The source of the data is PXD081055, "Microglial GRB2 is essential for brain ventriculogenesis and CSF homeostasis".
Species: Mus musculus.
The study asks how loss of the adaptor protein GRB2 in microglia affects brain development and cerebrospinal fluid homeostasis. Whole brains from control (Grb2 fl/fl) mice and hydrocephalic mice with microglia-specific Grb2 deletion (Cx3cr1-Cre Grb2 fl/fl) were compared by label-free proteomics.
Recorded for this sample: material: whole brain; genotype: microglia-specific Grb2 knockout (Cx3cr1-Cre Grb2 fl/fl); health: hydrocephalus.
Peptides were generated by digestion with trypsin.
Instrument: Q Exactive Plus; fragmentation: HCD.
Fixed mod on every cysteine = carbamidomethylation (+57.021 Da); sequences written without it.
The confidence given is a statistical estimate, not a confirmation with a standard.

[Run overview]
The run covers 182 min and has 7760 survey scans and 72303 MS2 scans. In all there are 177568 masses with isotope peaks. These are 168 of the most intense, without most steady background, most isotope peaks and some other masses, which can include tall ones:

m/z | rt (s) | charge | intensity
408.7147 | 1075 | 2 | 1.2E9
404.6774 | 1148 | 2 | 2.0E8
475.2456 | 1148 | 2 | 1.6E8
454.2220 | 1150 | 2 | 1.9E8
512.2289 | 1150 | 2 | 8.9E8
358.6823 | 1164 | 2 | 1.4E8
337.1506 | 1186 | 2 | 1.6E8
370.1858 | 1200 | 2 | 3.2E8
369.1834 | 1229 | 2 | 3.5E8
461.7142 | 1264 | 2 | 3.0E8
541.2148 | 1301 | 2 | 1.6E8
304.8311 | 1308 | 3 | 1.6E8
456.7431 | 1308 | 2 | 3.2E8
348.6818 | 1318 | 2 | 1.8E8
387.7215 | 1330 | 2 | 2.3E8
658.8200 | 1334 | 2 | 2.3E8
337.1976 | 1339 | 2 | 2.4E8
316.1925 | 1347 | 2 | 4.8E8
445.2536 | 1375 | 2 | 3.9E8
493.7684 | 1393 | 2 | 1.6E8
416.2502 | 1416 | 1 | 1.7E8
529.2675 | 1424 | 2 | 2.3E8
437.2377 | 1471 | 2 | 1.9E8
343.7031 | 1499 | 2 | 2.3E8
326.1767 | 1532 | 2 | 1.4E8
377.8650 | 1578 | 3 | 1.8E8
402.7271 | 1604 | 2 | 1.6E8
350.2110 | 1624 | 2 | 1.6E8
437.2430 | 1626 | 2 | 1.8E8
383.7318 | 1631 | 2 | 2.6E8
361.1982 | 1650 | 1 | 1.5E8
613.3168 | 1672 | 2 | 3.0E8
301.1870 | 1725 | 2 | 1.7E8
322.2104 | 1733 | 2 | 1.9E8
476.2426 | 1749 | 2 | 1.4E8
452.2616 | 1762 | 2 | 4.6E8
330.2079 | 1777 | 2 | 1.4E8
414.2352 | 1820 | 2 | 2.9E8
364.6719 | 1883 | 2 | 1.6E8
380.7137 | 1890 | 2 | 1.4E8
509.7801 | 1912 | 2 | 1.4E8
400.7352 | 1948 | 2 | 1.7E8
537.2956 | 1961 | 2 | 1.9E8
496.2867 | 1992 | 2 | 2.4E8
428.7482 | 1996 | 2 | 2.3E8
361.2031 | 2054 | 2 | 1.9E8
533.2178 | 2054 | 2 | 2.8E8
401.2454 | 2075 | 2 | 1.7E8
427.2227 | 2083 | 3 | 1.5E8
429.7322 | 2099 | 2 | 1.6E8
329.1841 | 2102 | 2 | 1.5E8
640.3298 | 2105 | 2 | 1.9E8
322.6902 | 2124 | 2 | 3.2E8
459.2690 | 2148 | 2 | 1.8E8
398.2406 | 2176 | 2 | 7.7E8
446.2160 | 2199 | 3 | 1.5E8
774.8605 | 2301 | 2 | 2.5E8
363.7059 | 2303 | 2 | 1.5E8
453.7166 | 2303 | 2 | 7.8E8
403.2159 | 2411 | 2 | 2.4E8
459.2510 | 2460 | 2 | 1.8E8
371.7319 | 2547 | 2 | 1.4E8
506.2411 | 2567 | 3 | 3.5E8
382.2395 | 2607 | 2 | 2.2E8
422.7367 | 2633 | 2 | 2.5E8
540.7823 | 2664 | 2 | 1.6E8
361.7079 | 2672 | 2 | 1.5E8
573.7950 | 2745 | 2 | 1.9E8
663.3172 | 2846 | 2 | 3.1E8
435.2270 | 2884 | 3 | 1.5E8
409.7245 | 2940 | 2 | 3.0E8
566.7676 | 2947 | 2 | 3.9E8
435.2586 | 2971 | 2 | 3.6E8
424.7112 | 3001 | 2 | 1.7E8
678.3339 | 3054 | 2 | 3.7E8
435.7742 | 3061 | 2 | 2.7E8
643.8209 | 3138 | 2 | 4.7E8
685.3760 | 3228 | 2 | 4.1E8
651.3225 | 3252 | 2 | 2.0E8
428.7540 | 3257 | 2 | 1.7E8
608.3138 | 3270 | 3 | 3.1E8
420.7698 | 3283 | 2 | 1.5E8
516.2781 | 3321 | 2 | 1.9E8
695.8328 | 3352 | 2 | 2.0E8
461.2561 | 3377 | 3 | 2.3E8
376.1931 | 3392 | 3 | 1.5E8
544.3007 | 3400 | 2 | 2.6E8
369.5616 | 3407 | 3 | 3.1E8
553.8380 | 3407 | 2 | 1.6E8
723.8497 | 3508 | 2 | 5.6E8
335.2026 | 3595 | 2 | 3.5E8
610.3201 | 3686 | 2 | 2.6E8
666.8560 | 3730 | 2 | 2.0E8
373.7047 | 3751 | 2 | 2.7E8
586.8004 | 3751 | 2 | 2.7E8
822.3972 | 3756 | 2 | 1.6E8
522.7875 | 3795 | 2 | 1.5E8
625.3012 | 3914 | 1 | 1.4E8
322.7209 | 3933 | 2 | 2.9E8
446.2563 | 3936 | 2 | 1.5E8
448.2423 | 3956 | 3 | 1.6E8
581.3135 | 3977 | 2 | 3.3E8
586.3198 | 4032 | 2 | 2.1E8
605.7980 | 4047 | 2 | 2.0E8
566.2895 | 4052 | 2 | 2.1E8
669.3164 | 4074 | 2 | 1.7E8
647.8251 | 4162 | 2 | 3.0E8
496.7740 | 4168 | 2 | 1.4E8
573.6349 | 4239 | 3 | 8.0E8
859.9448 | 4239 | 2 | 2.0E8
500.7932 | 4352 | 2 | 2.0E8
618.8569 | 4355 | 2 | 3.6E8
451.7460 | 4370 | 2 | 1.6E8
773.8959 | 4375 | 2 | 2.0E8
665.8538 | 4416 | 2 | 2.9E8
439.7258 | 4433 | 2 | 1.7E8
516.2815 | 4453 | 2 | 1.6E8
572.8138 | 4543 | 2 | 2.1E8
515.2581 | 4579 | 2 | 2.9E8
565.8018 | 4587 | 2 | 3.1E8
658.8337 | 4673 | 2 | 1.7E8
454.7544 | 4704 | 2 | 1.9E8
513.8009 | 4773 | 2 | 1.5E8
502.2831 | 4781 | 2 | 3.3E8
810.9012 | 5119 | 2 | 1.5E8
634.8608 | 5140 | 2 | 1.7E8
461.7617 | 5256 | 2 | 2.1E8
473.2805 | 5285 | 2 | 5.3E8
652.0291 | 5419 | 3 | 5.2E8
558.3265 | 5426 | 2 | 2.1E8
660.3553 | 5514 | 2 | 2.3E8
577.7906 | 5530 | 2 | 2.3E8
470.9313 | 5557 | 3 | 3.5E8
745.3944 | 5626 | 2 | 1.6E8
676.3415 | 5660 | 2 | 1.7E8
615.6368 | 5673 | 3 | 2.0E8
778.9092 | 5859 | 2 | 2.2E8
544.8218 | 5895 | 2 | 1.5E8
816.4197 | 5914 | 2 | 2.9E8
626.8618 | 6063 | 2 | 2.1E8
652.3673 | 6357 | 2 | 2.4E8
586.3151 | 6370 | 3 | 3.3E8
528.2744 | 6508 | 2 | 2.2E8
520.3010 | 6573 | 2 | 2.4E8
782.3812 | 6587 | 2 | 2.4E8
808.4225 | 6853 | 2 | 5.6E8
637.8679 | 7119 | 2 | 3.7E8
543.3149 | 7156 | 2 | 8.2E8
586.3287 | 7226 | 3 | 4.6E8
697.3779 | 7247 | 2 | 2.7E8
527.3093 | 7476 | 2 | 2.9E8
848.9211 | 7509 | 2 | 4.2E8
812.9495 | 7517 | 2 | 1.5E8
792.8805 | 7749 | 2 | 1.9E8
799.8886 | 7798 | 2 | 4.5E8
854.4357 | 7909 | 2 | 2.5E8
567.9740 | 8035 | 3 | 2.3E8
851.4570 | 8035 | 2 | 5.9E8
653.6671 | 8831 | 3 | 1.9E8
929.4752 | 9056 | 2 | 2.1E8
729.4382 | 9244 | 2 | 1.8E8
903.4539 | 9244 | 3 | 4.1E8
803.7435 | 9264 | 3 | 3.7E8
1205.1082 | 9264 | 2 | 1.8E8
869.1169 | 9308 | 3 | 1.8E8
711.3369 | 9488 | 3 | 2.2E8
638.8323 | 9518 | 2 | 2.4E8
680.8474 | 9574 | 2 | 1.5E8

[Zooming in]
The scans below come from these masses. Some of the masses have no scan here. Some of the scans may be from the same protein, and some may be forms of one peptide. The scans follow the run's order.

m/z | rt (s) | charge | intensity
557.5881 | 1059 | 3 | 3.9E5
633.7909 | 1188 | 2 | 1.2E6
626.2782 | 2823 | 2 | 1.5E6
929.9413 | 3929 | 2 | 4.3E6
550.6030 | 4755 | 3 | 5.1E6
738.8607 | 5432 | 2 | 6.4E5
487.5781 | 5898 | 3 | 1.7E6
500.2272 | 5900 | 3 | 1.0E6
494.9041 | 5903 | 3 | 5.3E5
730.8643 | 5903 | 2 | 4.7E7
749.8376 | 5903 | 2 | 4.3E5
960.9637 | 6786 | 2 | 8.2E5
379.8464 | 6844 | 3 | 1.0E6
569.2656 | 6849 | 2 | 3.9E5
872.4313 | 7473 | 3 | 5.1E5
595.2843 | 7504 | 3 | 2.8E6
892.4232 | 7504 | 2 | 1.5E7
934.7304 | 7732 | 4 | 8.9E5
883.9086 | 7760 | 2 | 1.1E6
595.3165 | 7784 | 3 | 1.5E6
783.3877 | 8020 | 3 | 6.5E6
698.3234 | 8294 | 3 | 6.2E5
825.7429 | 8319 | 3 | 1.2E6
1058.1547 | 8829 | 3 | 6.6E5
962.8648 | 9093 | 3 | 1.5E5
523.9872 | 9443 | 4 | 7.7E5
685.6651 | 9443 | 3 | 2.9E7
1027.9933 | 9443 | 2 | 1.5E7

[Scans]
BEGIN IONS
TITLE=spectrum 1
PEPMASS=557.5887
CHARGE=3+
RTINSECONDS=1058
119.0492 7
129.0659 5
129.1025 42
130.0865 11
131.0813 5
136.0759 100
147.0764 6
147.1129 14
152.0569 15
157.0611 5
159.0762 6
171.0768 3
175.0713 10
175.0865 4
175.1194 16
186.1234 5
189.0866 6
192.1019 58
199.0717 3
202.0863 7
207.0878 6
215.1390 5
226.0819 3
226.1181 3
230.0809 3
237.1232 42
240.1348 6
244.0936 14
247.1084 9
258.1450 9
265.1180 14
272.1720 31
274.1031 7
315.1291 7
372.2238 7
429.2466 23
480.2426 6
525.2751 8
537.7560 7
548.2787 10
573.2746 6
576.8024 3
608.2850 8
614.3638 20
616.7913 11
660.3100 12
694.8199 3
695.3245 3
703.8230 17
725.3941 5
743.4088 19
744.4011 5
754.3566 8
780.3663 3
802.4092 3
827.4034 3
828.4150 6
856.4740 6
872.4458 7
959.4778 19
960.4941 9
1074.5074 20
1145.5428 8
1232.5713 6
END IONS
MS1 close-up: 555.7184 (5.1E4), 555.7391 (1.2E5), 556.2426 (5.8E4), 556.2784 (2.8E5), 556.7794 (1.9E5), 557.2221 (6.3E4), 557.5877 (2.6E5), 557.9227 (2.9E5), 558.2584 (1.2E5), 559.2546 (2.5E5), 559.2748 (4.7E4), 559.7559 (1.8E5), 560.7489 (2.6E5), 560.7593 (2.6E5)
Ranking:
- YTSSSADSEEGKGPQK (confidence 0.99)
Source protein: Teneurin-4 (Tenm4, Q3UHK6)
Fragment ions:
y1-H2O 129.1025
y1-NH3 130.0865
int SA-CO 131.0813
Y immonium 136.0759
int SS-CO 147.0764
y1 147.1129
int SS-H2O 157.0611
int SA 159.0762
int TS-H2O 171.0768
int SS 175.0713
int GK 186.1234
int TS 189.0866
int PQ 226.1181
a2 237.1232
b2-H2O 247.1084
y2-NH3 258.1450
b2 265.1180
int SAD 274.1031
y3 372.2238
y4 429.2466
y9^2 480.2426
y10^2 537.7560
y11^2 573.2746
y6 614.3638
y12^2 616.7913
y13^2 660.3100
y14-H2O^2 694.8199
y14-H2O^2+i 695.3245
y14^2 703.8230
y7-H2O 725.3941
y7 743.4088
y8 872.4458
y9 959.4778
y10 1074.5074
y11 1145.5428
y12 1232.5713

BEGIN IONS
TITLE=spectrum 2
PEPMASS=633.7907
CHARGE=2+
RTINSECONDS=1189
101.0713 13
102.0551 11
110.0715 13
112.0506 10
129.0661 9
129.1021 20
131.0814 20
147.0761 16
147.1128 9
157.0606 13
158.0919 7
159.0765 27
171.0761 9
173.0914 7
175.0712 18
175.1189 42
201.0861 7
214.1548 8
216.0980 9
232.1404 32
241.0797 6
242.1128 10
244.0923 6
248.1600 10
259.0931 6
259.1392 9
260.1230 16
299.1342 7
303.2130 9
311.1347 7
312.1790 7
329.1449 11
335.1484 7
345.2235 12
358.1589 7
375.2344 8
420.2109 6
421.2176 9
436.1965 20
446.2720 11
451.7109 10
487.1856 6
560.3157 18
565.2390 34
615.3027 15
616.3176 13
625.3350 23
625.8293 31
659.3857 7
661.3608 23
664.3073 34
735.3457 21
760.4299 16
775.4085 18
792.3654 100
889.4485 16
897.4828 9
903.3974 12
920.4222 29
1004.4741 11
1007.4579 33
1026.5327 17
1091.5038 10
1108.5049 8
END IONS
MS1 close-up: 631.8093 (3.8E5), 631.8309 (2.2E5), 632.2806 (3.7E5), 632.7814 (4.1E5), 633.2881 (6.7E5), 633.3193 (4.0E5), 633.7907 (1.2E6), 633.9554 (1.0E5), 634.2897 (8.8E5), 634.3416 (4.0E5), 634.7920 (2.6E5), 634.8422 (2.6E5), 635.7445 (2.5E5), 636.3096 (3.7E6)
Ranking:
- SATSQGAVETCR (confidence 0.99)
Source protein: NAC-alpha domain-containing protein 1 (Nacad, Q5SWP3)
Fragment ions:
Q immonium 101.0713
E immonium 102.0551
int GA 129.0661
a2 131.0814
y1-NH3 158.0919
b2 159.0765
int AT 173.0914
y1 175.1189
int SQ 216.0980
b3-H2O 242.1128
b3 260.1230
b4-H2O 329.1449
y2 335.1484
y3 436.1965
y8-H2O^2 451.7109
y4 565.2390
y5 664.3073
y6 735.3457
y7 792.3654
y8-NH3 903.3974
y8 920.4222
y9 1007.4579
y10 1108.5049

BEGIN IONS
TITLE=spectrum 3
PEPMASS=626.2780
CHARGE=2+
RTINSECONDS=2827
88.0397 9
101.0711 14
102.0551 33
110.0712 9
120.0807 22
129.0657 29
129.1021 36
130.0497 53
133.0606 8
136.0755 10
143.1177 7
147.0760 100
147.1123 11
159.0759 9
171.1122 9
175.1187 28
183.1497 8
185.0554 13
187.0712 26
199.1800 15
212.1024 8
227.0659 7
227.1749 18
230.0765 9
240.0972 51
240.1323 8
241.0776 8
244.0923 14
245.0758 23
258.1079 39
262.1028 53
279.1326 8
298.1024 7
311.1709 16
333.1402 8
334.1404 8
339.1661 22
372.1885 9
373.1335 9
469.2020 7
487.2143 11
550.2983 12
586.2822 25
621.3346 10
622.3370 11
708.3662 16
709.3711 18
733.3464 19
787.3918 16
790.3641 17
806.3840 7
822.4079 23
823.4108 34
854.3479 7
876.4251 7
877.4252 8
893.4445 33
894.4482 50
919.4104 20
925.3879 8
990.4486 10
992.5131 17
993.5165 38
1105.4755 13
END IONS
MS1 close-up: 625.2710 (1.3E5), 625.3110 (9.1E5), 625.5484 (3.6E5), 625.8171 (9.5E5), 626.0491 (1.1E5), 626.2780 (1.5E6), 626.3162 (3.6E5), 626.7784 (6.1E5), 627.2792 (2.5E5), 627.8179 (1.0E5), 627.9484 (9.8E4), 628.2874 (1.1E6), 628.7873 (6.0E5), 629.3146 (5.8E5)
Ranking:
- KQN(+0.98)DVFGEADQ (confidence 0.90)
- KQ(+0.98)NDVFGEADQ (confidence 0.05)
Source protein: Rab GDP dissociation inhibitor alpha (Gdi1, P50396)
Fragment ions for the first candidate:
D immonium 88.0397
Q immonium 101.0711
E immonium 102.0551
F immonium 120.0807
y1-H2O 129.0657
y1-NH3 130.0497
y1 147.0760
int GEA-H2O 240.0972
b2-NH3 240.1323
y2-H2O 244.0923
y2-NH3 245.0758
int GEA 258.1079
y2 262.1028
y3 333.1402
int FGE 334.1404
b3 372.1885
int GEAD 373.1335
b4-H2O 469.2020
b4 487.2143
b5 586.2822
b6 733.3464
b7 790.3641
b8 919.4104
b9 990.4486
b10 1105.4755

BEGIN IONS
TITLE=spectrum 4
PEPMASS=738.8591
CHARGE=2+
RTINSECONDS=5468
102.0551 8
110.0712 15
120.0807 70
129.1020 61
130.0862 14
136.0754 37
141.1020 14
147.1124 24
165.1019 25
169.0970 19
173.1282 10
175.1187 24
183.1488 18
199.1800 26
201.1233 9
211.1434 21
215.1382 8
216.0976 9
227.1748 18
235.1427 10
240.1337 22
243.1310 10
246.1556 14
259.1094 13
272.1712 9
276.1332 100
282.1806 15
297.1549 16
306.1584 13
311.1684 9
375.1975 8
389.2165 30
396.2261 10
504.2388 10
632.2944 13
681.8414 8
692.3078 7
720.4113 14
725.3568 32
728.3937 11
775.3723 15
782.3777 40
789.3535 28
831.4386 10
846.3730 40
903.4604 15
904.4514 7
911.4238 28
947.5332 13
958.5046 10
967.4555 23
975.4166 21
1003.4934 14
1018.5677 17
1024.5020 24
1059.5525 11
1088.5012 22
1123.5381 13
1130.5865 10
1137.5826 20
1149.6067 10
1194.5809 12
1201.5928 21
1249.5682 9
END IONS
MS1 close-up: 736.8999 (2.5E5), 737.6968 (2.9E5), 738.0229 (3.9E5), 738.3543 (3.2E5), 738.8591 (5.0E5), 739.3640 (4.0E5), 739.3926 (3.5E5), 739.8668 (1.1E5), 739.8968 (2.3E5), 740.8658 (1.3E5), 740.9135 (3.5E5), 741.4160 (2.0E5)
Ranking:
- FQILEGPPESM(+15.99)GR (confidence 0.99)
Source protein: Rab GDP dissociation inhibitor alpha (Gdi1, P50396)
Fragment ions:
E immonium 102.0551
F immonium 120.0807
y1 175.1187
b2-NH3 259.1094
b2 276.1332
b3 389.2165
y6 692.3078
y7-CH4SO 725.3568
y8-CH4SO 782.3777
y7 789.3535
y8 846.3730
y9-CH4SO 911.4238
y9 975.4166
y10-CH4SO 1024.5020
y10 1088.5012
y11-CH4SO 1137.5826
y11 1201.5928

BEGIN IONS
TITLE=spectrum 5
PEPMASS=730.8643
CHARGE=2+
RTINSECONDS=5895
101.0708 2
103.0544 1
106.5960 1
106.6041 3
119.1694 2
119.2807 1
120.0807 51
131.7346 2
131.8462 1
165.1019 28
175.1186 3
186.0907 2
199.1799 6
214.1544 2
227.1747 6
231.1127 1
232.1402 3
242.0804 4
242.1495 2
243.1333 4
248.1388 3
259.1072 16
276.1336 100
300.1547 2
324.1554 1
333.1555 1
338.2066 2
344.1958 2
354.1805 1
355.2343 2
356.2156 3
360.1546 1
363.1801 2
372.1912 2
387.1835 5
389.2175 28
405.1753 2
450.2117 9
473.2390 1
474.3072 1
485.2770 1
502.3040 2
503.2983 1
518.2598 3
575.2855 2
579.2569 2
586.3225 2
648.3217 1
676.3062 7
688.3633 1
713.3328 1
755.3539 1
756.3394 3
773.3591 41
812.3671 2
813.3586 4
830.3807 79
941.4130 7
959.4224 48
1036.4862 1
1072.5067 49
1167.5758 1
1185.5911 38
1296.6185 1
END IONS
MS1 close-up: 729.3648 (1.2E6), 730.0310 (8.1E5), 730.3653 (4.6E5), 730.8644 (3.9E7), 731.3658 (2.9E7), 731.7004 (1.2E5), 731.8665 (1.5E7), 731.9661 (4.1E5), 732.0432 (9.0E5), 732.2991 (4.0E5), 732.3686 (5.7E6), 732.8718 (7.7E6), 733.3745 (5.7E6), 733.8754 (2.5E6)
Compared with scan 4, the neutral mass is about 15.99 Da lighter. The peaks in common include that scan's b2, b3 and y1. Shifted by that mass: that scan's y6 to 676.3062, y7 to 773.3591, y8 to 830.3807, y9 to 959.4224, y10 to 1072.5067.
Ranking:
- FQILEGPPESMGR (confidence 0.99)
Source protein: Rab GDP dissociation inhibitor alpha (Gdi1, P50396)
Fragment ions:
Q immonium 101.0708
F immonium 120.0807
y1 175.1186
int IL-CO 199.1799
int QI-CO 214.1544
int IL 227.1747
y2 232.1402
int QI 242.1495
int LE 243.1333
a2 248.1388
b2-NH3 259.1072
b2 276.1336
int LEG 300.1547
int PPE 324.1554
int ILE-H2O 338.2066
int QIL 355.2343
int ILE 356.2156
y3 363.1801
b3-NH3 372.1912
y7^2 387.1835
b3 389.2175
y4 450.2117
a4 474.3072
b4-NH3 485.2770
b4 502.3040
y5 579.2569
y12-H2O^2 648.3217
y6 676.3062
b6 688.3633
y7-H2O 755.3539
y7-NH3 756.3394
y7 773.3591
y8-H2O 812.3671
y8-NH3 813.3586
y8 830.3807
y9-H2O 941.4130
y9 959.4224
y10 1072.5067
y11-H2O 1167.5758
y11 1185.5911
y12-NH3 1296.6185

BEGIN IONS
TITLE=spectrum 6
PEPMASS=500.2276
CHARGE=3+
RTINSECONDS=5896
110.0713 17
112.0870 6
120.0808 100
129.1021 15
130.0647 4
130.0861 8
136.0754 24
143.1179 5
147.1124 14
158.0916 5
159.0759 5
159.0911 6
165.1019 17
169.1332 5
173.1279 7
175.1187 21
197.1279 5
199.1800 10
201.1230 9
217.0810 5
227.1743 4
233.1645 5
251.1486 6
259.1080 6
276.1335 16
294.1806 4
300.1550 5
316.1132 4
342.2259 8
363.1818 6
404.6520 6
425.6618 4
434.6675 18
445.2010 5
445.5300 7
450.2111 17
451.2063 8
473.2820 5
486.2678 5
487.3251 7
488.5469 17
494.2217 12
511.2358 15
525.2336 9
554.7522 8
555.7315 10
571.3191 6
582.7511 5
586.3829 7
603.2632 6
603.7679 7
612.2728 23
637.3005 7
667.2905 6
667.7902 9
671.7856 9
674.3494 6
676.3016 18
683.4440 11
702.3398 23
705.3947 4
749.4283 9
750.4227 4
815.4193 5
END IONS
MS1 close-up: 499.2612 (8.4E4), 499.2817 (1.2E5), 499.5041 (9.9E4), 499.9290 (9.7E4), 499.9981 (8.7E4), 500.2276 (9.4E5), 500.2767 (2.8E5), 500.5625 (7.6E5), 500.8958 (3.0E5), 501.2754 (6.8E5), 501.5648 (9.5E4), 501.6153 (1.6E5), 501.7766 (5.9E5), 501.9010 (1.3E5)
Against scan 5, this peptide measures about 37.95 Da heavier. The peaks in common include that scan's b2, y1, y3, y4 and y6.
Ranking:
- FQILEGPPESMGR + a calcium ion in place of two protons (+37.947 Da) (site open) (confidence 0.90)
Source protein: Rab GDP dissociation inhibitor alpha (Gdi1, P50396)
Fragment ions:
R-NH3 immonium 112.0870
F immonium 120.0808
y1-NH3 158.0916
y1 175.1187
b2-NH3 259.1080
b2 276.1335
y3 363.1818
y4 450.2111
y12^3 451.2063
prec-H2O^3 494.2217
y10^2 555.7315
y11-H2O^2 603.2632
y11-H2O^2+i 603.7679
y11^2 612.2728
y12-H2O^2 667.2905
y12-NH3^2 667.7902
y6 676.3016

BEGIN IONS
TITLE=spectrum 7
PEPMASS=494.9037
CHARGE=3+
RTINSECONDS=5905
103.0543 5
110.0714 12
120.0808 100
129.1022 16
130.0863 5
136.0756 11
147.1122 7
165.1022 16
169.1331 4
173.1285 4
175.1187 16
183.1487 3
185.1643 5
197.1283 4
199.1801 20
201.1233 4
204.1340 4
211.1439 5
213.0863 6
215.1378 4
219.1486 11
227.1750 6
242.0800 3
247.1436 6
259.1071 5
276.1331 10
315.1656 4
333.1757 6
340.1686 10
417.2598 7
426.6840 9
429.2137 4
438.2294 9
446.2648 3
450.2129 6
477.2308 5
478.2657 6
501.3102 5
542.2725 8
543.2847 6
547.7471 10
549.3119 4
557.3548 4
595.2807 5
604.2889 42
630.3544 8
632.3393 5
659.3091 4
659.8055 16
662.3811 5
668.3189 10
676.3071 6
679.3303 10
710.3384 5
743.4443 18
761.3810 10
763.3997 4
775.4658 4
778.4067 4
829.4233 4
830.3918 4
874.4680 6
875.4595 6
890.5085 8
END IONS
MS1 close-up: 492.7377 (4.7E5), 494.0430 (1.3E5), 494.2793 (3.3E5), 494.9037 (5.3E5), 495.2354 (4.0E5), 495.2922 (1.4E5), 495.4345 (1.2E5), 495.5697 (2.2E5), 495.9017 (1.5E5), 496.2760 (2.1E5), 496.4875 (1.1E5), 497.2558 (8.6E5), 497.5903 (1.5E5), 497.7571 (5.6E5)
Relative to scan 5, the neutral mass is about 21.98 Da heavier. Recurring here: that scan's b2, y1, y4 and y6.
Ranking:
- FQILEGPPESMGR plus a sodium ion in place of a proton (+21.982 Da), site not determined (confidence 0.90)
Source protein: Rab GDP dissociation inhibitor alpha (Gdi1, P50396)
Fragment ions:
F immonium 120.0808
y1 175.1187
int IL-CO 199.1801
int IL 227.1750
b2-NH3 259.1071
b2 276.1331
y4 450.2129
y10^2 547.7471
y11-H2O^2 595.2807
y11^2 604.2889
y12-H2O^2 659.3091
y12-NH3^2 659.8055
y12^2 668.3189
y6 676.3071

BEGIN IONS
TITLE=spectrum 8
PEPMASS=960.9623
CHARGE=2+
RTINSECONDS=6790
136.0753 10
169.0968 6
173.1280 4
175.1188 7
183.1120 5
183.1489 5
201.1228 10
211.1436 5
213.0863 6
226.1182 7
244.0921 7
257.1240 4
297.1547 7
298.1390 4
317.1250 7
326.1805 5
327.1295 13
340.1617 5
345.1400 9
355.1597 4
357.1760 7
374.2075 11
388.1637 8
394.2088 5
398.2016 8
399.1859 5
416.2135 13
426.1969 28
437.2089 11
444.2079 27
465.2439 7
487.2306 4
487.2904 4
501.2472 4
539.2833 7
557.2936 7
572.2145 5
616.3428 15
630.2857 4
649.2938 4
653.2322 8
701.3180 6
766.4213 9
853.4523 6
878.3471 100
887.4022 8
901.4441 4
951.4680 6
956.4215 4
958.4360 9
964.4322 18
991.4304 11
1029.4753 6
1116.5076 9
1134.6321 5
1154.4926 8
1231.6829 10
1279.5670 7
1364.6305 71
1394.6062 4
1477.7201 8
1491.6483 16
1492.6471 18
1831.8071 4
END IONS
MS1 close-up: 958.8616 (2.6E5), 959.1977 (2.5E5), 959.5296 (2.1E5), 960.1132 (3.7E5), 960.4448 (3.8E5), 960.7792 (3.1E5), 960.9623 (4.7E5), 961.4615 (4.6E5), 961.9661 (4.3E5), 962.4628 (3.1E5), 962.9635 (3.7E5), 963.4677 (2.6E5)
Ranking:
- AGDTVIPLYIPQCGECK (confidence 0.99)
Source protein: Alcohol dehydrogenase class-3 (Adh5, P28474)
Fragment ions:
Y immonium 136.0753
int TV-CO 173.1280
int TV-H2O 183.1120
int IP-CO 183.1489
int TV 201.1228
int IP 211.1436
int PQ 226.1182
b3 244.0921
b4-H2O 327.1295
b4 345.1400
int PLY 374.2075
a5 416.2135
b5-H2O 426.1969
b5 444.2079
int IPLY 487.2904
b6-H2O 539.2833
b6 557.2936
int PQCGE 572.2145
y5 653.2322
y7 878.3471
y8 991.4304
y9 1154.4926
y11 1364.6305
y12 1477.7201

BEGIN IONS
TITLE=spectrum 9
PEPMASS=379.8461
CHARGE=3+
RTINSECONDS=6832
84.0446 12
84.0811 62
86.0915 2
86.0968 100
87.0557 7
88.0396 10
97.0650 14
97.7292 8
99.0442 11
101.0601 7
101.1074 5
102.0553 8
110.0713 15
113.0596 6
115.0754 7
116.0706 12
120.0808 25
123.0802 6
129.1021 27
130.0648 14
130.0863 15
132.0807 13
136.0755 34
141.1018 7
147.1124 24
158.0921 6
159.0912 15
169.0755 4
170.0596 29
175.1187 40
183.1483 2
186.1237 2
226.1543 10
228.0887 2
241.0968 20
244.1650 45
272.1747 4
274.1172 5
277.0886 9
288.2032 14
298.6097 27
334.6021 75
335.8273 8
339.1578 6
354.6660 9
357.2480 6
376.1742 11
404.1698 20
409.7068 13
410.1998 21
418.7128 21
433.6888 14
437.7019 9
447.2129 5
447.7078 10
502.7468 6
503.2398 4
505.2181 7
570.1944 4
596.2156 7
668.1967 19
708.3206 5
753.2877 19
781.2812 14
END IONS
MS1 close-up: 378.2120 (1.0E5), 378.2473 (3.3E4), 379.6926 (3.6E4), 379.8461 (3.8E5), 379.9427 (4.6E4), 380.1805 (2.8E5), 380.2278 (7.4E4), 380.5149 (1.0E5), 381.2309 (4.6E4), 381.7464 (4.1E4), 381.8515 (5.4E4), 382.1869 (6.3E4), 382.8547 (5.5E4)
Ranking:
- DWNVDLIPK plus a calcium ion in place of two protons (+37.947 Da), site not determined (confidence 0.90)
Source protein: Rab GDP dissociation inhibitor alpha (Gdi1, P50396) (or a close relative)
Fragment ions:
K-NH3 immonium 84.0811
L/I immonium 86.0968
N immonium 87.0557
a1 88.0396
K immonium 101.1074
y1-H2O 129.1021
y1-NH3 130.0863
y1 147.1124
W immonium 159.0912
y2-H2O 226.1543
y2 244.1650
a2 274.1172
y3 357.2480
y7-H2O^2 409.7068
y7-NH3^2 410.1998
y7^2 418.7128
y8-H2O^2 502.7468
y8-NH3^2 503.2398
b5 668.1967
a6 753.2877
b6 781.2812

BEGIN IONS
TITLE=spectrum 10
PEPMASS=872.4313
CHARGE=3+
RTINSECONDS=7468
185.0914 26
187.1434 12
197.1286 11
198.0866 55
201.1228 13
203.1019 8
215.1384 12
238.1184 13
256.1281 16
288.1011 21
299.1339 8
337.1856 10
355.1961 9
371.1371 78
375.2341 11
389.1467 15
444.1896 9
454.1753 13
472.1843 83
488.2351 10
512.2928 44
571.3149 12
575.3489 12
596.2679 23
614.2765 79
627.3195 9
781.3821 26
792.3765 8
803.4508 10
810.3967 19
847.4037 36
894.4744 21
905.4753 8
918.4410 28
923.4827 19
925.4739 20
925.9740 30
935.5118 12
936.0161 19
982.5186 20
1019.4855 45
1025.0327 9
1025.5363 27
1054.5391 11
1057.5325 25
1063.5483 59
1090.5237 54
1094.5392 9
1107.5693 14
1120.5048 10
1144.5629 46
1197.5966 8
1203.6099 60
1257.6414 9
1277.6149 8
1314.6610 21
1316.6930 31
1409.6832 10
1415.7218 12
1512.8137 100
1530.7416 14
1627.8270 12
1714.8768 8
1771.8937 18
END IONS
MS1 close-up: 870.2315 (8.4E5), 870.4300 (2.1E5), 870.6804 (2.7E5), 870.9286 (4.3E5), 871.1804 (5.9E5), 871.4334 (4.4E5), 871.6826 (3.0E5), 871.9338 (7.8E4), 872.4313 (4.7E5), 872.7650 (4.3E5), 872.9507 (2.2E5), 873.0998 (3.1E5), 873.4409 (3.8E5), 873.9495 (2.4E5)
Ranking:
- (+42.01)-MNTTPGTVGSDPVILATAGYDHTVR (confidence 0.99)
Source protein: Target of rapamycin complex subunit LST8 (Mlst8, Q9DCJ1)
Fragment ions:
int TT-H2O 185.0914
int PV 197.1286
int TV 201.1228
int TT 203.1019
int TPG-H2O 238.1184
int TPG 256.1281
b2 288.1011
int PGTV 355.1961
b3-H2O 371.1371
y3 375.2341
b3 389.1467
b4-H2O 472.1843
y4 512.2928
y5 627.3195
y7 847.4037
y8 918.4410
y9 1019.4855
y21-H2O^2 1054.5391
y21^2 1063.5483
y10 1090.5237
y11 1203.6099
y12 1316.6930
y14 1512.8137
y15 1627.8270
y16 1714.8768
y17 1771.8937
Probable second peptide in the scan: ITDTGLSYLSTMSSLR [z=2] - b2 215.1384, b5 488.2351, y7 781.3821, y8 894.4744, y9 1057.5325, y10 1144.5629, y11 1257.6414, y12 1314.6610, y13 1415.7218, y14 1530.7416

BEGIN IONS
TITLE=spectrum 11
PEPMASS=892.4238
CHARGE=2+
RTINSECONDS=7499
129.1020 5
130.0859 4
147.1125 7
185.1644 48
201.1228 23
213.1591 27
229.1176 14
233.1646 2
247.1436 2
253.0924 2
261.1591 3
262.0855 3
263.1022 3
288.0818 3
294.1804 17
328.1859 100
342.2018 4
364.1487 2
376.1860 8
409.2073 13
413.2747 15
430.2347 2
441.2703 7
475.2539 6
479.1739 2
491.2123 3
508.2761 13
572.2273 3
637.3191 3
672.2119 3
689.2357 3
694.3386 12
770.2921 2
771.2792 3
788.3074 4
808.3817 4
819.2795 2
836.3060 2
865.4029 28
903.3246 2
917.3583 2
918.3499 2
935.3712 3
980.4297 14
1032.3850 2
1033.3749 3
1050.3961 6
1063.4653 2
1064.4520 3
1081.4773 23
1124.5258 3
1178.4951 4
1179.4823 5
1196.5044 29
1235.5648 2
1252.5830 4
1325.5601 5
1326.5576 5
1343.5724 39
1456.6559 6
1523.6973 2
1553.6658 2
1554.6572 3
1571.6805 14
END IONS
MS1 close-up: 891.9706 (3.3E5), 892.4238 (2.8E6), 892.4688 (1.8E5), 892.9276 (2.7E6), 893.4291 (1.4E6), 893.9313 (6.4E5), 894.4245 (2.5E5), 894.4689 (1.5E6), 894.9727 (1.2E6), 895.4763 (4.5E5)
Ranking:
- VIDIFDTDGNGEVDFK (confidence 0.99)
Source protein: Calcineurin subunit B type 1 (Ppp3r1, Q63810)
Fragment ions:
y1-H2O 129.1020
y1-NH3 130.0859
y1 147.1125
a2 185.1644
int ID-CO 201.1228
b2 213.1591
int ID 229.1176
int IF-CO 233.1646
int IF 261.1591
int FD 263.1022
y2 294.1804
b3 328.1859
int IDI 342.2018
int FDT 364.1487
int DIF 376.1860
y3 409.2073
a4 413.2747
b4 441.2703
int FDTD 479.1739
int DIFD 491.2123
y4 508.2761
y5 637.3191
y6 694.3386
y7 808.3817
y8 865.4029
y9 980.4297
y10-H2O 1063.4653
y10-NH3 1064.4520
y10 1081.4773
y11-H2O 1178.4951
y11-NH3 1179.4823
y11 1196.5044
y12-H2O 1325.5601
y12-H2O+i 1326.5576
y12 1343.5724
y13 1456.6559
y14-H2O 1553.6658
y14-NH3 1554.6572
y14 1571.6805

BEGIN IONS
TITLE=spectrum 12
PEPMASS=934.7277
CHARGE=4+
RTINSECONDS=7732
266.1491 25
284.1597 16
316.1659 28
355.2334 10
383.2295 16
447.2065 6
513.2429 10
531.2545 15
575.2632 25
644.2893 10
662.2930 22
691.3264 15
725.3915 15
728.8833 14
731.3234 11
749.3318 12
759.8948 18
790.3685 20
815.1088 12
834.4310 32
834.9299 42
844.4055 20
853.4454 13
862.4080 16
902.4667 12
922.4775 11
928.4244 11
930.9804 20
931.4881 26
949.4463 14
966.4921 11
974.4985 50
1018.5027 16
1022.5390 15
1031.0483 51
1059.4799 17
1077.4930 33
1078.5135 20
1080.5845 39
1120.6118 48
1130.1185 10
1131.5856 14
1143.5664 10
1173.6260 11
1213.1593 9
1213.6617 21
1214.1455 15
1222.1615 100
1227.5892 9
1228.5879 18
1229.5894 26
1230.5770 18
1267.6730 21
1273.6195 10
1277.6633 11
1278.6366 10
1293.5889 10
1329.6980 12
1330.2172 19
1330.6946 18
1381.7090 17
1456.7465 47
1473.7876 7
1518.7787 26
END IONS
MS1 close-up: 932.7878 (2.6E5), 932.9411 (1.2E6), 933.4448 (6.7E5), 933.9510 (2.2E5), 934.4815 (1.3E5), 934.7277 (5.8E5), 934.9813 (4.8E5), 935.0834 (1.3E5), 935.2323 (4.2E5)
Ranking:
- SQPAFMQSSLSQPSVVLSGTAIHNFPAVQHQELAK via the M+1 peak (confidence 0.75)
- SQPAFMQSSLSQ(+0.98)PSVVLSGTAIHNFPAVQHQELAK (confidence 0.10)
Source protein: Protein PRRC2C (Prrc2c, Q3TLH4)
Fragment ions for the first candidate:
int PSV-H2O 266.1491
int PSV 284.1597
int PAF 316.1659
int PSVV 383.2295
int PAFM 447.2065
b5-H2O 513.2429
b5 531.2545
int PAFMQ 575.2632
b6-H2O 644.2893
b6 662.2930
y6 725.3915
y13^2 759.8948
b7 790.3685
y23^3 815.1088
y7 853.4454
y16^2 902.4667
y17-NH3^2 922.4775
y17^2 930.9804
y17^2+i 931.4881
y18^2 974.4985
y19-NH3^2 1022.5390
y19^2 1031.0483
b10-H2O 1059.4799
b10 1077.4930
y20^2 1080.5845
y10 1120.6118
y21^2 1130.1185
y22^2 1173.6260
y23-H2O^2 1213.1593
y23-NH3^2 1213.6617
y23^2 1222.1615
y11 1267.6730
y24-NH3^2 1277.6633
y25^2 1329.6980
y12 1381.7090
y13 1518.7787

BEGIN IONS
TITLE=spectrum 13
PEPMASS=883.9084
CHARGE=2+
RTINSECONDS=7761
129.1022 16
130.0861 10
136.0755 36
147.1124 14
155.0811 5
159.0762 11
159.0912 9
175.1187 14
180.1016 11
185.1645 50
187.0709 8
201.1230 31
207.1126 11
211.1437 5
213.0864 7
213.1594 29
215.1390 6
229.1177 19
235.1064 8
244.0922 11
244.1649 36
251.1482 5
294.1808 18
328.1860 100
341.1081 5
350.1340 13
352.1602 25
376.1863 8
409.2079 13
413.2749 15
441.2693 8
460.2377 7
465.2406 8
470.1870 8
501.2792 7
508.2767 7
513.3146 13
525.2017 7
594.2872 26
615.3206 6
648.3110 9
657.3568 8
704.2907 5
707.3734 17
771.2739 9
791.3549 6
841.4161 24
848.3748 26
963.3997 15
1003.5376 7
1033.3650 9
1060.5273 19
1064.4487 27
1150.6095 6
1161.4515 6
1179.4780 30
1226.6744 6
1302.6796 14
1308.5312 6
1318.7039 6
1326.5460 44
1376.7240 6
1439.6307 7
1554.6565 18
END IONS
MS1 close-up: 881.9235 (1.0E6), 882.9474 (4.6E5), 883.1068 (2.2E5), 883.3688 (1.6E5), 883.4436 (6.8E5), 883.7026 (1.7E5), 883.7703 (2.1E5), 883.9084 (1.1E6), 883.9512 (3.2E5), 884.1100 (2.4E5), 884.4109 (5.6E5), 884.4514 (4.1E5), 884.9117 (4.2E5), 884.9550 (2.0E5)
Against scan 11, this peptide measures about 17.03 Da lighter. Recurring here: scan 11's b2, b3, b4, y1, y2, y3 and y4. Shifted by that mass: that scan's y7 to 791.3549, y8 to 848.3748, y9 to 963.3997, y10 to 1064.4487, y11 to 1179.4780.
Ranking:
- VIDIFDTDGN(-17.03)GEVDFK (confidence 0.70)
Source protein: Calcineurin subunit B type 1 (Ppp3r1, Q63810), if the peptide is right
Fragment ions:
y1-H2O 129.1022
y1-NH3 130.0861
y1 147.1124
int GE-CO 159.0762
a2 185.1645
int GE 187.0709
int ID-CO 201.1230
b2 213.1594
int ID 229.1177
y2 294.1808
b3 328.1860
int GN(-17.03)GE 341.1081
int DIF 376.1863
y3 409.2079
a4 413.2749
b4 441.2693
y4 508.2767
y7 791.3549
y8 848.3748
y9 963.3997
y10 1064.4487
y11 1179.4780
y12-H2O 1308.5312
y12 1326.5460
y13 1439.6307
y14 1554.6565

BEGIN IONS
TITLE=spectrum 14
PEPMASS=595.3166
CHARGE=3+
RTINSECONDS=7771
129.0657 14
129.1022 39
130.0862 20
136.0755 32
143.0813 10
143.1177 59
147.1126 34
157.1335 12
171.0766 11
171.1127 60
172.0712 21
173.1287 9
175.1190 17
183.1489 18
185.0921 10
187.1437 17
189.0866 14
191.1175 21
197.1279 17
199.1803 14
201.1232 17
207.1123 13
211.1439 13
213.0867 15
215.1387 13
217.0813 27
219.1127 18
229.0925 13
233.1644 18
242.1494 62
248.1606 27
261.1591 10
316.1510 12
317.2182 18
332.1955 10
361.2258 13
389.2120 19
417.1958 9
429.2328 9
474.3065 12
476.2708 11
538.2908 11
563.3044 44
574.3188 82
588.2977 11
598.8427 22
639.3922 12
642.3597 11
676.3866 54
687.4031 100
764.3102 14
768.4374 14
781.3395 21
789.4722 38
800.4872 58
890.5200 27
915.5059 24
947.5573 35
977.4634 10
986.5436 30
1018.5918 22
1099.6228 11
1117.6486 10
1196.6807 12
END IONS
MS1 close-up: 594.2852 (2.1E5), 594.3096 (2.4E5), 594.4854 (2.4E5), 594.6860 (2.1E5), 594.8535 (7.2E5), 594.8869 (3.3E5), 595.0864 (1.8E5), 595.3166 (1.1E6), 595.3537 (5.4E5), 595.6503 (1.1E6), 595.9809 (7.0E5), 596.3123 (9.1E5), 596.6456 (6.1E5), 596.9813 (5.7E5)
Ranking:
- NGGLGHMNITLLSDITK (confidence 0.99)
Source protein: Thioredoxin-dependent peroxide reductase, mitochondrial (Prdx3, P20108)
Fragment ions:
y1-H2O 129.1022
y1-NH3 130.0862
y1 147.1126
b2 172.0712
b3 229.0925
y2 248.1606
int LSD 316.1510
int SDIT 417.1958
int LLSD 429.2328
y4 476.2708
y5 563.3044
y6 676.3866
b8-NH3 764.3102
b8 781.3395
y7 789.4722
y8 890.5200
b10-H2O 977.4634
y10-H2O 1099.6228
y10 1117.6486

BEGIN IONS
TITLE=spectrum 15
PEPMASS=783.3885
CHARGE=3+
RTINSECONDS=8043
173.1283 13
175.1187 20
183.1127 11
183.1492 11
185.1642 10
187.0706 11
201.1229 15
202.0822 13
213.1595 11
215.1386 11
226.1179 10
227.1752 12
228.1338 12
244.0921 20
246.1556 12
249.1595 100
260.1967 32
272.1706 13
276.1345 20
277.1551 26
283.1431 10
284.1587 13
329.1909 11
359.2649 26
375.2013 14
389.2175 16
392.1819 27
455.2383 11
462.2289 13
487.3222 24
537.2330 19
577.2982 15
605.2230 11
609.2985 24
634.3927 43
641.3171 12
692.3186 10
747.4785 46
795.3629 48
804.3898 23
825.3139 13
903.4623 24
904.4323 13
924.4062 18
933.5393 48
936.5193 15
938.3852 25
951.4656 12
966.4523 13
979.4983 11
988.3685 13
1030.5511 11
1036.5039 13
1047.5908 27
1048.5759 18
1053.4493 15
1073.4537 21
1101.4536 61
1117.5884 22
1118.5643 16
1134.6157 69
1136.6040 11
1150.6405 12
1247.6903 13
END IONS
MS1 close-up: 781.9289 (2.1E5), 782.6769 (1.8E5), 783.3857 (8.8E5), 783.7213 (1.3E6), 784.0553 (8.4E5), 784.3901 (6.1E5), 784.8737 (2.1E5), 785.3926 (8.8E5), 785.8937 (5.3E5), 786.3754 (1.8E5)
Ranking:
- IYDMDKDGYISNGELFQVLK (confidence 0.99)
Source protein: Calcineurin subunit B type 1 (Ppp3r1, Q63810)
Fragment ions:
int IS-CO 173.1283
int IS-H2O 183.1127
int VL-CO 185.1642
int GE 187.0706
int IS 201.1229
int SN 202.0822
int VL 213.1595
int QV 228.1338
a2 249.1595
y2 260.1967
int FQ 276.1345
b2 277.1551
y3 359.2649
int FQV 375.2013
int LFQ 389.2175
b3 392.1819
y4 487.3222
y5 634.3927
y6 747.4785
y8 933.5393
b8 938.3852
y9-NH3 1030.5511
y18^2 1036.5039
y9 1047.5908
a9 1073.4537
b9 1101.4536
y10-NH3 1117.5884
y10 1134.6157
y11 1247.6903

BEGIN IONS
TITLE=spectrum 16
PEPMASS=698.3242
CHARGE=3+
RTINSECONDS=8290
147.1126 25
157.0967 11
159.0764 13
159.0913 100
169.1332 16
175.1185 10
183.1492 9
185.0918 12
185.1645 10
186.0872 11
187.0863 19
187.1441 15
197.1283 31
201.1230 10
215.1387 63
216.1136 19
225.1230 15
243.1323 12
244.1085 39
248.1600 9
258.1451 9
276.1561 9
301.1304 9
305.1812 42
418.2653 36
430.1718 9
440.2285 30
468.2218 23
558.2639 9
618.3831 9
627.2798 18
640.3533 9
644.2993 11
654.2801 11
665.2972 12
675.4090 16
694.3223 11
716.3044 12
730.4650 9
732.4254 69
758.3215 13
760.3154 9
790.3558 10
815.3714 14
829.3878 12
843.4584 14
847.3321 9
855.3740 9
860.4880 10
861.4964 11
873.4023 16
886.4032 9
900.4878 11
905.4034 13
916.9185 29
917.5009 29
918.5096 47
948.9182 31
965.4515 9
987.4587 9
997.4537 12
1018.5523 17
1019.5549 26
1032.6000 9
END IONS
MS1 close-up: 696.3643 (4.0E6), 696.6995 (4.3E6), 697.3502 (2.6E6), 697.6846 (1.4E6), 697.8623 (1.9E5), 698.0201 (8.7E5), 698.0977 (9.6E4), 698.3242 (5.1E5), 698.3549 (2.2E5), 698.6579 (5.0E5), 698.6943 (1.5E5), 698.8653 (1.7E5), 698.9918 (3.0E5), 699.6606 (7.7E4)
Ranking:
- VPSTETEALASNLMGM(+15.99)FEK, carrying a sodium ion in place of a proton (+21.982 Da) at an undetermined site (confidence 0.40)
Source protein: Rab GDP dissociation inhibitor alpha (Gdi1, P50396), if the peptide is right
Fragment ions:
y1 147.1126
a2 169.1332
b2 197.1283
y2-H2O 258.1451
y2 276.1561
y5 627.2798
y18^3 665.2972
y6-CH4SO 694.3223
y6 758.3215
y14^2 790.3558
y16-CH4SO^2 873.4023
y16^2 905.4034
y17-CH4SO^2 916.9185
y17^2 948.9182
y18-CH4SO^2 965.4515
y18^2 997.4537

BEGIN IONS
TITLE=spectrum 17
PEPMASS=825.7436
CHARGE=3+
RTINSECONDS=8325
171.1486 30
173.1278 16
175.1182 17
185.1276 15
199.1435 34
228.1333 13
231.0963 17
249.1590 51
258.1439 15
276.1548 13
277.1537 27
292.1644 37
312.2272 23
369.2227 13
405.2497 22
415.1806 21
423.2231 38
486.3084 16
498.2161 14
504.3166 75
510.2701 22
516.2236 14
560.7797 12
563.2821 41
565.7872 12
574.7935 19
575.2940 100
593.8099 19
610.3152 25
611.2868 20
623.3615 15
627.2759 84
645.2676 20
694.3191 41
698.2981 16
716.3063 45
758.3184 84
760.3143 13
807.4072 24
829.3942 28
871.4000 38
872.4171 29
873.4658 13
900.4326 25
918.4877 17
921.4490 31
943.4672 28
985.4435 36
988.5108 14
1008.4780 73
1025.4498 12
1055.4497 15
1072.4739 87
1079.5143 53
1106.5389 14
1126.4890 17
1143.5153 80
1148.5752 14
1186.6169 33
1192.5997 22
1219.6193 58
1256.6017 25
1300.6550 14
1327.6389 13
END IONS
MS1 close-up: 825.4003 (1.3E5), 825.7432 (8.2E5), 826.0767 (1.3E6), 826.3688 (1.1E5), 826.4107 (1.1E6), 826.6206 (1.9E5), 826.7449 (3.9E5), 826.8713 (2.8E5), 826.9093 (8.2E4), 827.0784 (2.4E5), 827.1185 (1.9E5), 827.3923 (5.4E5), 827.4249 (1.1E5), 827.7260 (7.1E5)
Ranking:
- IYKVPSTETEALASNLMGM(+15.99)FEK (confidence 0.75)
- IYKVPSTETEALASNLM(+15.99)GMFEK (confidence 0.25)
Source protein: Rab GDP dissociation inhibitor alpha (Gdi1, P50396)
Fragment ions for the first candidate:
int AL 185.1276
int NL 228.1333
int TE 231.0963
a2 249.1590
y2-H2O 258.1439
y2 276.1548
b2 277.1537
int YK 292.1644
b3 405.2497
int PSTE 415.1806
y3 423.2231
b4-H2O 486.3084
b4 504.3166
b9^2 510.2701
y5-CH4SO 563.2821
b10-H2O^2 565.7872
b10^2 574.7935
b11^2 610.3152
y5 627.2759
int PSTETE 645.2676
y6-CH4SO 694.3191
y6 758.3184
y7-CH4SO 807.4072
y7 871.4000
b8 918.4877
y8-CH4SO 921.4490
y8 985.4435
y9-CH4SO 1008.4780
y9-NH3 1055.4497
y9 1072.4739
y10-CH4SO 1079.5143
y10-NH3 1126.4890
y10 1143.5153
b10 1148.5752
y11-CH4SO 1192.5997
b11 1219.6193
y11 1256.6017
y12 1327.6389

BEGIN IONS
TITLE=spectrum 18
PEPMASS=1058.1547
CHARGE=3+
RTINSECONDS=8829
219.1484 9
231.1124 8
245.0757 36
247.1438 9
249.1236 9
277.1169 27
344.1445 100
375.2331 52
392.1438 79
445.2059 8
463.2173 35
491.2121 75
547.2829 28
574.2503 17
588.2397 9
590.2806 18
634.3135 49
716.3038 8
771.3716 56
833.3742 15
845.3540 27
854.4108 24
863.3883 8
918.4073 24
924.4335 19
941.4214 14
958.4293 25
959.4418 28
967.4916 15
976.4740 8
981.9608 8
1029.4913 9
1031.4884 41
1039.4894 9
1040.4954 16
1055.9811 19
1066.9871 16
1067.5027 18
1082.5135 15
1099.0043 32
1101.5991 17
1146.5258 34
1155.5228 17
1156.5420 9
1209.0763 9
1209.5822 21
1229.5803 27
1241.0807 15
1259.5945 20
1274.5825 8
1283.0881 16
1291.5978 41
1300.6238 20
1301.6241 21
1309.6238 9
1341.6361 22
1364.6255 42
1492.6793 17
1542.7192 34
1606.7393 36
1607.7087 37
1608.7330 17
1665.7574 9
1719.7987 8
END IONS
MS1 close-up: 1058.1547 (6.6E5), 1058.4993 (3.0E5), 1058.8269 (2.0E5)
Ranking:
- VDEFVTGNLSFDQINQAFDLM(+15.99)HSGDSIR via the M+1 peak (confidence 0.40)
- VDEFVTGN(+0.98)LSFDQINQAFDLM(+15.99)HSGDSIR (confidence 0.20)
Source protein: Alcohol dehydrogenase class-3 (Adh5, P28474), if the peptide is right
Fragment ions for the first candidate:
int FV-CO 219.1484
int DE 245.0757
int FV 247.1438
int EF-CO 249.1236
int EF 277.1169
b3 344.1445
y3 375.2331
int DEF 392.1438
a4 463.2173
b4 491.2121
y5 547.2829
b5 590.2806
y6 634.3135
y7 771.3716
b8-NH3 845.3540
y8-CH4SO 854.4108
y8 918.4073
y16^2 924.4335
y9-CH4SO 967.4916
y17^2 981.9608
y9 1031.4884
y10-CH4SO 1082.5135
y19^2 1099.0043
y10 1146.5258
y20^2 1155.5228
y22-CH4SO^2 1209.0763
b11 1209.5822
y11-CH4SO 1229.5803
y22^2 1241.0807
y23-CH4SO^2 1259.5945
y23-NH3^2 1283.0881
y23^2 1291.5978
y12-CH4SO 1300.6238
y12-CH4SO+i 1301.6241
y12 1364.6255
y13 1492.6793
y14-CH4SO 1542.7192
y14 1606.7393
y15 1719.7987

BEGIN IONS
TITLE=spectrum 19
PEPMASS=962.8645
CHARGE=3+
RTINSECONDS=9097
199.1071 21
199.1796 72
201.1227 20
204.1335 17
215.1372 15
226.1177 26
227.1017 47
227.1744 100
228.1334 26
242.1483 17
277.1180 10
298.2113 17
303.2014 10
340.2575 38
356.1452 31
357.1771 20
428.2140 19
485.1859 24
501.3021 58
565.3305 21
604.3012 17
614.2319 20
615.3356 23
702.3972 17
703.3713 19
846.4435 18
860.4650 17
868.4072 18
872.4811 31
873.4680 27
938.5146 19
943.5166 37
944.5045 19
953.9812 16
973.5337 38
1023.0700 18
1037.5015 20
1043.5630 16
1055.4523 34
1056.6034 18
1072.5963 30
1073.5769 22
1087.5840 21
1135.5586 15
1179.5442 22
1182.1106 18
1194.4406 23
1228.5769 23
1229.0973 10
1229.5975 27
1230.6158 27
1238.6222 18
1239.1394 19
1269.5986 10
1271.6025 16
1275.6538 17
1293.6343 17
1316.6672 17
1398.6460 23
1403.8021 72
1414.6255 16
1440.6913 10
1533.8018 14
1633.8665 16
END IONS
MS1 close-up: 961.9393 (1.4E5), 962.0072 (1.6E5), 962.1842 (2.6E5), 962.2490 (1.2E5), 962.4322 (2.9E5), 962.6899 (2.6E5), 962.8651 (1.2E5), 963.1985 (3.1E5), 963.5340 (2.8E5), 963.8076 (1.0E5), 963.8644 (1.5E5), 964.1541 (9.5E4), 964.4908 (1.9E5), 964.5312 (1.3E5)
Ranking:
- LLLANGMEVALQTEPHLLAGTVNPTVGK (confidence 0.99)
Source protein: Teneurin-4 (Tenm4, Q3UHK6)
Fragment ions:
int PT 199.1071
a2 199.1796
int TV 201.1227
y2 204.1335
int EP 227.1017
b2 227.1744
y5-H2O^2 242.1483
int LLA 298.2113
y3 303.2014
b3 340.2575
y5 501.3021
b6-NH3 565.3305
y6 615.3356
y14^2 702.3972
y9 872.4811
y10 943.5166
y19^2 973.5337
y20^2 1023.0700
y11 1056.6034
y21^2 1087.5840
y14 1403.8021
y16 1633.8665

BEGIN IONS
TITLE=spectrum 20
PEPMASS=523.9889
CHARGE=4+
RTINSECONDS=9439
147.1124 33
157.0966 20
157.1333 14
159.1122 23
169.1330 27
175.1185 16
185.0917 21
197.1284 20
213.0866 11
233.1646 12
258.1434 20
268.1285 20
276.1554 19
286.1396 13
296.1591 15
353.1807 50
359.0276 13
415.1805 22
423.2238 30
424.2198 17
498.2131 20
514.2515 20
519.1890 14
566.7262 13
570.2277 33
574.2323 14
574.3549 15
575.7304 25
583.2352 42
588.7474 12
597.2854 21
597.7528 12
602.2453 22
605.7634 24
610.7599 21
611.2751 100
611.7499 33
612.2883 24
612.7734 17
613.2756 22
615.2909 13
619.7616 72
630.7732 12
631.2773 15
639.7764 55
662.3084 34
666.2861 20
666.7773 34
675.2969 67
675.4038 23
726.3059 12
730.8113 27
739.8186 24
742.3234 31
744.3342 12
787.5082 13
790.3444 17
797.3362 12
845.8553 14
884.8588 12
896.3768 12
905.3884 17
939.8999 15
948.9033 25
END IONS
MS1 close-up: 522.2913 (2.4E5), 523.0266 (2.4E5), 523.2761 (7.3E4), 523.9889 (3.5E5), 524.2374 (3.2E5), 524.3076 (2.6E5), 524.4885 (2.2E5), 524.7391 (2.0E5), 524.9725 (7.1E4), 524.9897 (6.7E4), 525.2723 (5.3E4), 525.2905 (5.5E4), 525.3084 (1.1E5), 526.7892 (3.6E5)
Ranking: unidentified

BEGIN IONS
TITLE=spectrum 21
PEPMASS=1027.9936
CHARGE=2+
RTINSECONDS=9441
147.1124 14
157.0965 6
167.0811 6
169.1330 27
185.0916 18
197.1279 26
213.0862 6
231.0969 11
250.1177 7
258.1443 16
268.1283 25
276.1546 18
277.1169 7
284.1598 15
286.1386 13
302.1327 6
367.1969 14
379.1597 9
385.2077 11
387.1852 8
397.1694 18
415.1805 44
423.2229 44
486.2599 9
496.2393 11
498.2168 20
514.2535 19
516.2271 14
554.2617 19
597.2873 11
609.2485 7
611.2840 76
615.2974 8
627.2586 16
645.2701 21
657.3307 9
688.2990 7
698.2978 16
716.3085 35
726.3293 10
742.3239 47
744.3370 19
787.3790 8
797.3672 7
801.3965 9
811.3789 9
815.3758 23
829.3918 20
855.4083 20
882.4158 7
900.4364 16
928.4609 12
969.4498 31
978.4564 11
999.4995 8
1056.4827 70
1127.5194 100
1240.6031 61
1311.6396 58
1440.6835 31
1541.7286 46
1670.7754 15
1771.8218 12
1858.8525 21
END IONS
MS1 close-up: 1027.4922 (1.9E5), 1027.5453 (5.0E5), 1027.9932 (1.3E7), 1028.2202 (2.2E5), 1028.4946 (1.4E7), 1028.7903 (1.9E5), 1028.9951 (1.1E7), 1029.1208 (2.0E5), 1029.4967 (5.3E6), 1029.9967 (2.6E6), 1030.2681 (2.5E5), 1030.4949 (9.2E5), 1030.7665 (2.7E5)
Ranking:
- VPSTETEALASNLMGMFEK (confidence 0.99)
Source protein: Rab GDP dissociation inhibitor alpha (Gdi1, P50396)
Fragment ions:
y1 147.1124
int PS-CO 157.0965
int PS-H2O 167.0811
a2 169.1330
int PS 185.0916
b2 197.1279
int TE-H2O 213.0862
int TE 231.0969
y2-H2O 258.1443
int PST-H2O 268.1283
y2 276.1546
int FE 277.1169
b3 284.1598
int PST 286.1386
int TEA 302.1327
b4-H2O 367.1969
b4 385.2077
int PSTE 415.1805
y3 423.2229
b5-H2O 496.2393
b5 514.2535
int PSTET 516.2271
y4 554.2617
b6-H2O 597.2873
y5 611.2840
b6 615.2974
int PSTETE 645.2701
b7-H2O 726.3293
y6 742.3239
b7 744.3370
a8 787.3790
b8-H2O 797.3672
b8 815.3758
y7 855.4083
b9 928.4609
y8 969.4498
y18^2 978.4564
b10 999.4995
y9 1056.4827
y10 1127.5194
y11 1240.6031
y12 1311.6396
y13 1440.6835
y14 1541.7286
y15 1670.7754
y16 1771.8218
y17 1858.8525

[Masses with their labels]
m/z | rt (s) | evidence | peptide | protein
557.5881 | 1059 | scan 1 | YTSSSADSEEGKGPQK | Tenm4
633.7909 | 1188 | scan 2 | SATSQGAVETCR | Nacad
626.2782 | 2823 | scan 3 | KQN(+0.98)DVFGEADQ (site uncertain) | Gdi1
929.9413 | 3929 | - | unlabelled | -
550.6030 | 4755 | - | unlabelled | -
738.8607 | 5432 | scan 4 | FQILEGPPESM(+15.99)GR | Gdi1
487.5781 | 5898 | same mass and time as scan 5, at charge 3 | FQILEGPPESMGR | Gdi1
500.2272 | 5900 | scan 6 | FQILEGPPESMGR + a calcium ion in place of two protons (+37.947 Da) (site open) | Gdi1
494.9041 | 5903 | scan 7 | FQILEGPPESMGR + a sodium ion in place of a proton (+21.982 Da) (site open) | Gdi1
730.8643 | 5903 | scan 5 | FQILEGPPESMGR | Gdi1
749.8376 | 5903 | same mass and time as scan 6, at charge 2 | FQILEGPPESMGR plus a calcium ion in place of two protons (+37.947 Da), site not determined | Gdi1
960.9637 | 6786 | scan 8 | AGDTVIPLYIPQCGECK | Adh5
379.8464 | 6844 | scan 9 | DWNVDLIPK + a calcium ion in place of two protons (+37.947 Da) (site open) | Gdi1 (or a close relative)
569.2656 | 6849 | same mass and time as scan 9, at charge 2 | DWNVDLIPK plus a calcium ion in place of two protons (+37.947 Da), site not determined | Gdi1 (or a close relative)
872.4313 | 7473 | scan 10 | (+42.01)-MNTTPGTVGSDPVILATAGYDHTVR | Mlst8
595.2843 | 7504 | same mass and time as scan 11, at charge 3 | VIDIFDTDGNGEVDFK | Ppp3r1
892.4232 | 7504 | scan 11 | VIDIFDTDGNGEVDFK | Ppp3r1
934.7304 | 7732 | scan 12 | SQPAFMQSSLSQPSVVLSGTAIHNFPAVQHQELAK via the M+1 peak (uncertain) | Prrc2c
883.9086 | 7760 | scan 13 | VIDIFDTDGN(-17.03)GEVDFK (uncertain) | Ppp3r1, if the peptide is right
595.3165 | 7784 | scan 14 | NGGLGHMNITLLSDITK | Prdx3
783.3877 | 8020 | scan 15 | IYDMDKDGYISNGELFQVLK | Ppp3r1
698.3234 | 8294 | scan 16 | VPSTETEALASNLMGM(+15.99)FEK + a sodium ion in place of a proton (+21.982 Da) (site open) (only a guess) | Gdi1, if the peptide is right
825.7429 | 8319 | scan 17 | IYKVPSTETEALASNLMGM(+15.99)FEK (site uncertain) | Gdi1
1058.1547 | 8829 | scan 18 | VDEFVTGNLSFDQINQAFDLM(+15.99)HSGDSIR via the M+1 peak (only a guess) | Adh5, if the peptide is right
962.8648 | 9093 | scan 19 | LLLANGMEVALQTEPHLLAGTVNPTVGK | Tenm4
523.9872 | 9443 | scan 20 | unlabelled | -
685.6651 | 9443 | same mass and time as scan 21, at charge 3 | VPSTETEALASNLMGMFEK | Gdi1
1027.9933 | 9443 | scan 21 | VPSTETEALASNLMGMFEK | Gdi1

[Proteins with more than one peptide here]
- Scans 1 and 19: 2 peptides of Teneurin-4 (Tenm4, Q3UHK6). These scans cover residues 22-37 and 1772-1799 of its 2771 residues.
- Scans 3, 4, 5, 6, 7, 9, 17 and 21: 5 peptides of Rab GDP dissociation inhibitor alpha (Gdi1, P50396). These scans cover residues 56-68, 71-79, 116-137 and 437-447 of its 447 residues. 1 of the peptides could also come from a close relative. Scan 16 may belong here too.
- Scans 11 and 15: 2 peptides of Calcineurin subunit B type 1 (Ppp3r1, Q63810). These scans cover residues 58-73 and 98-117 of its 170 residues. Scan 13 may belong here too.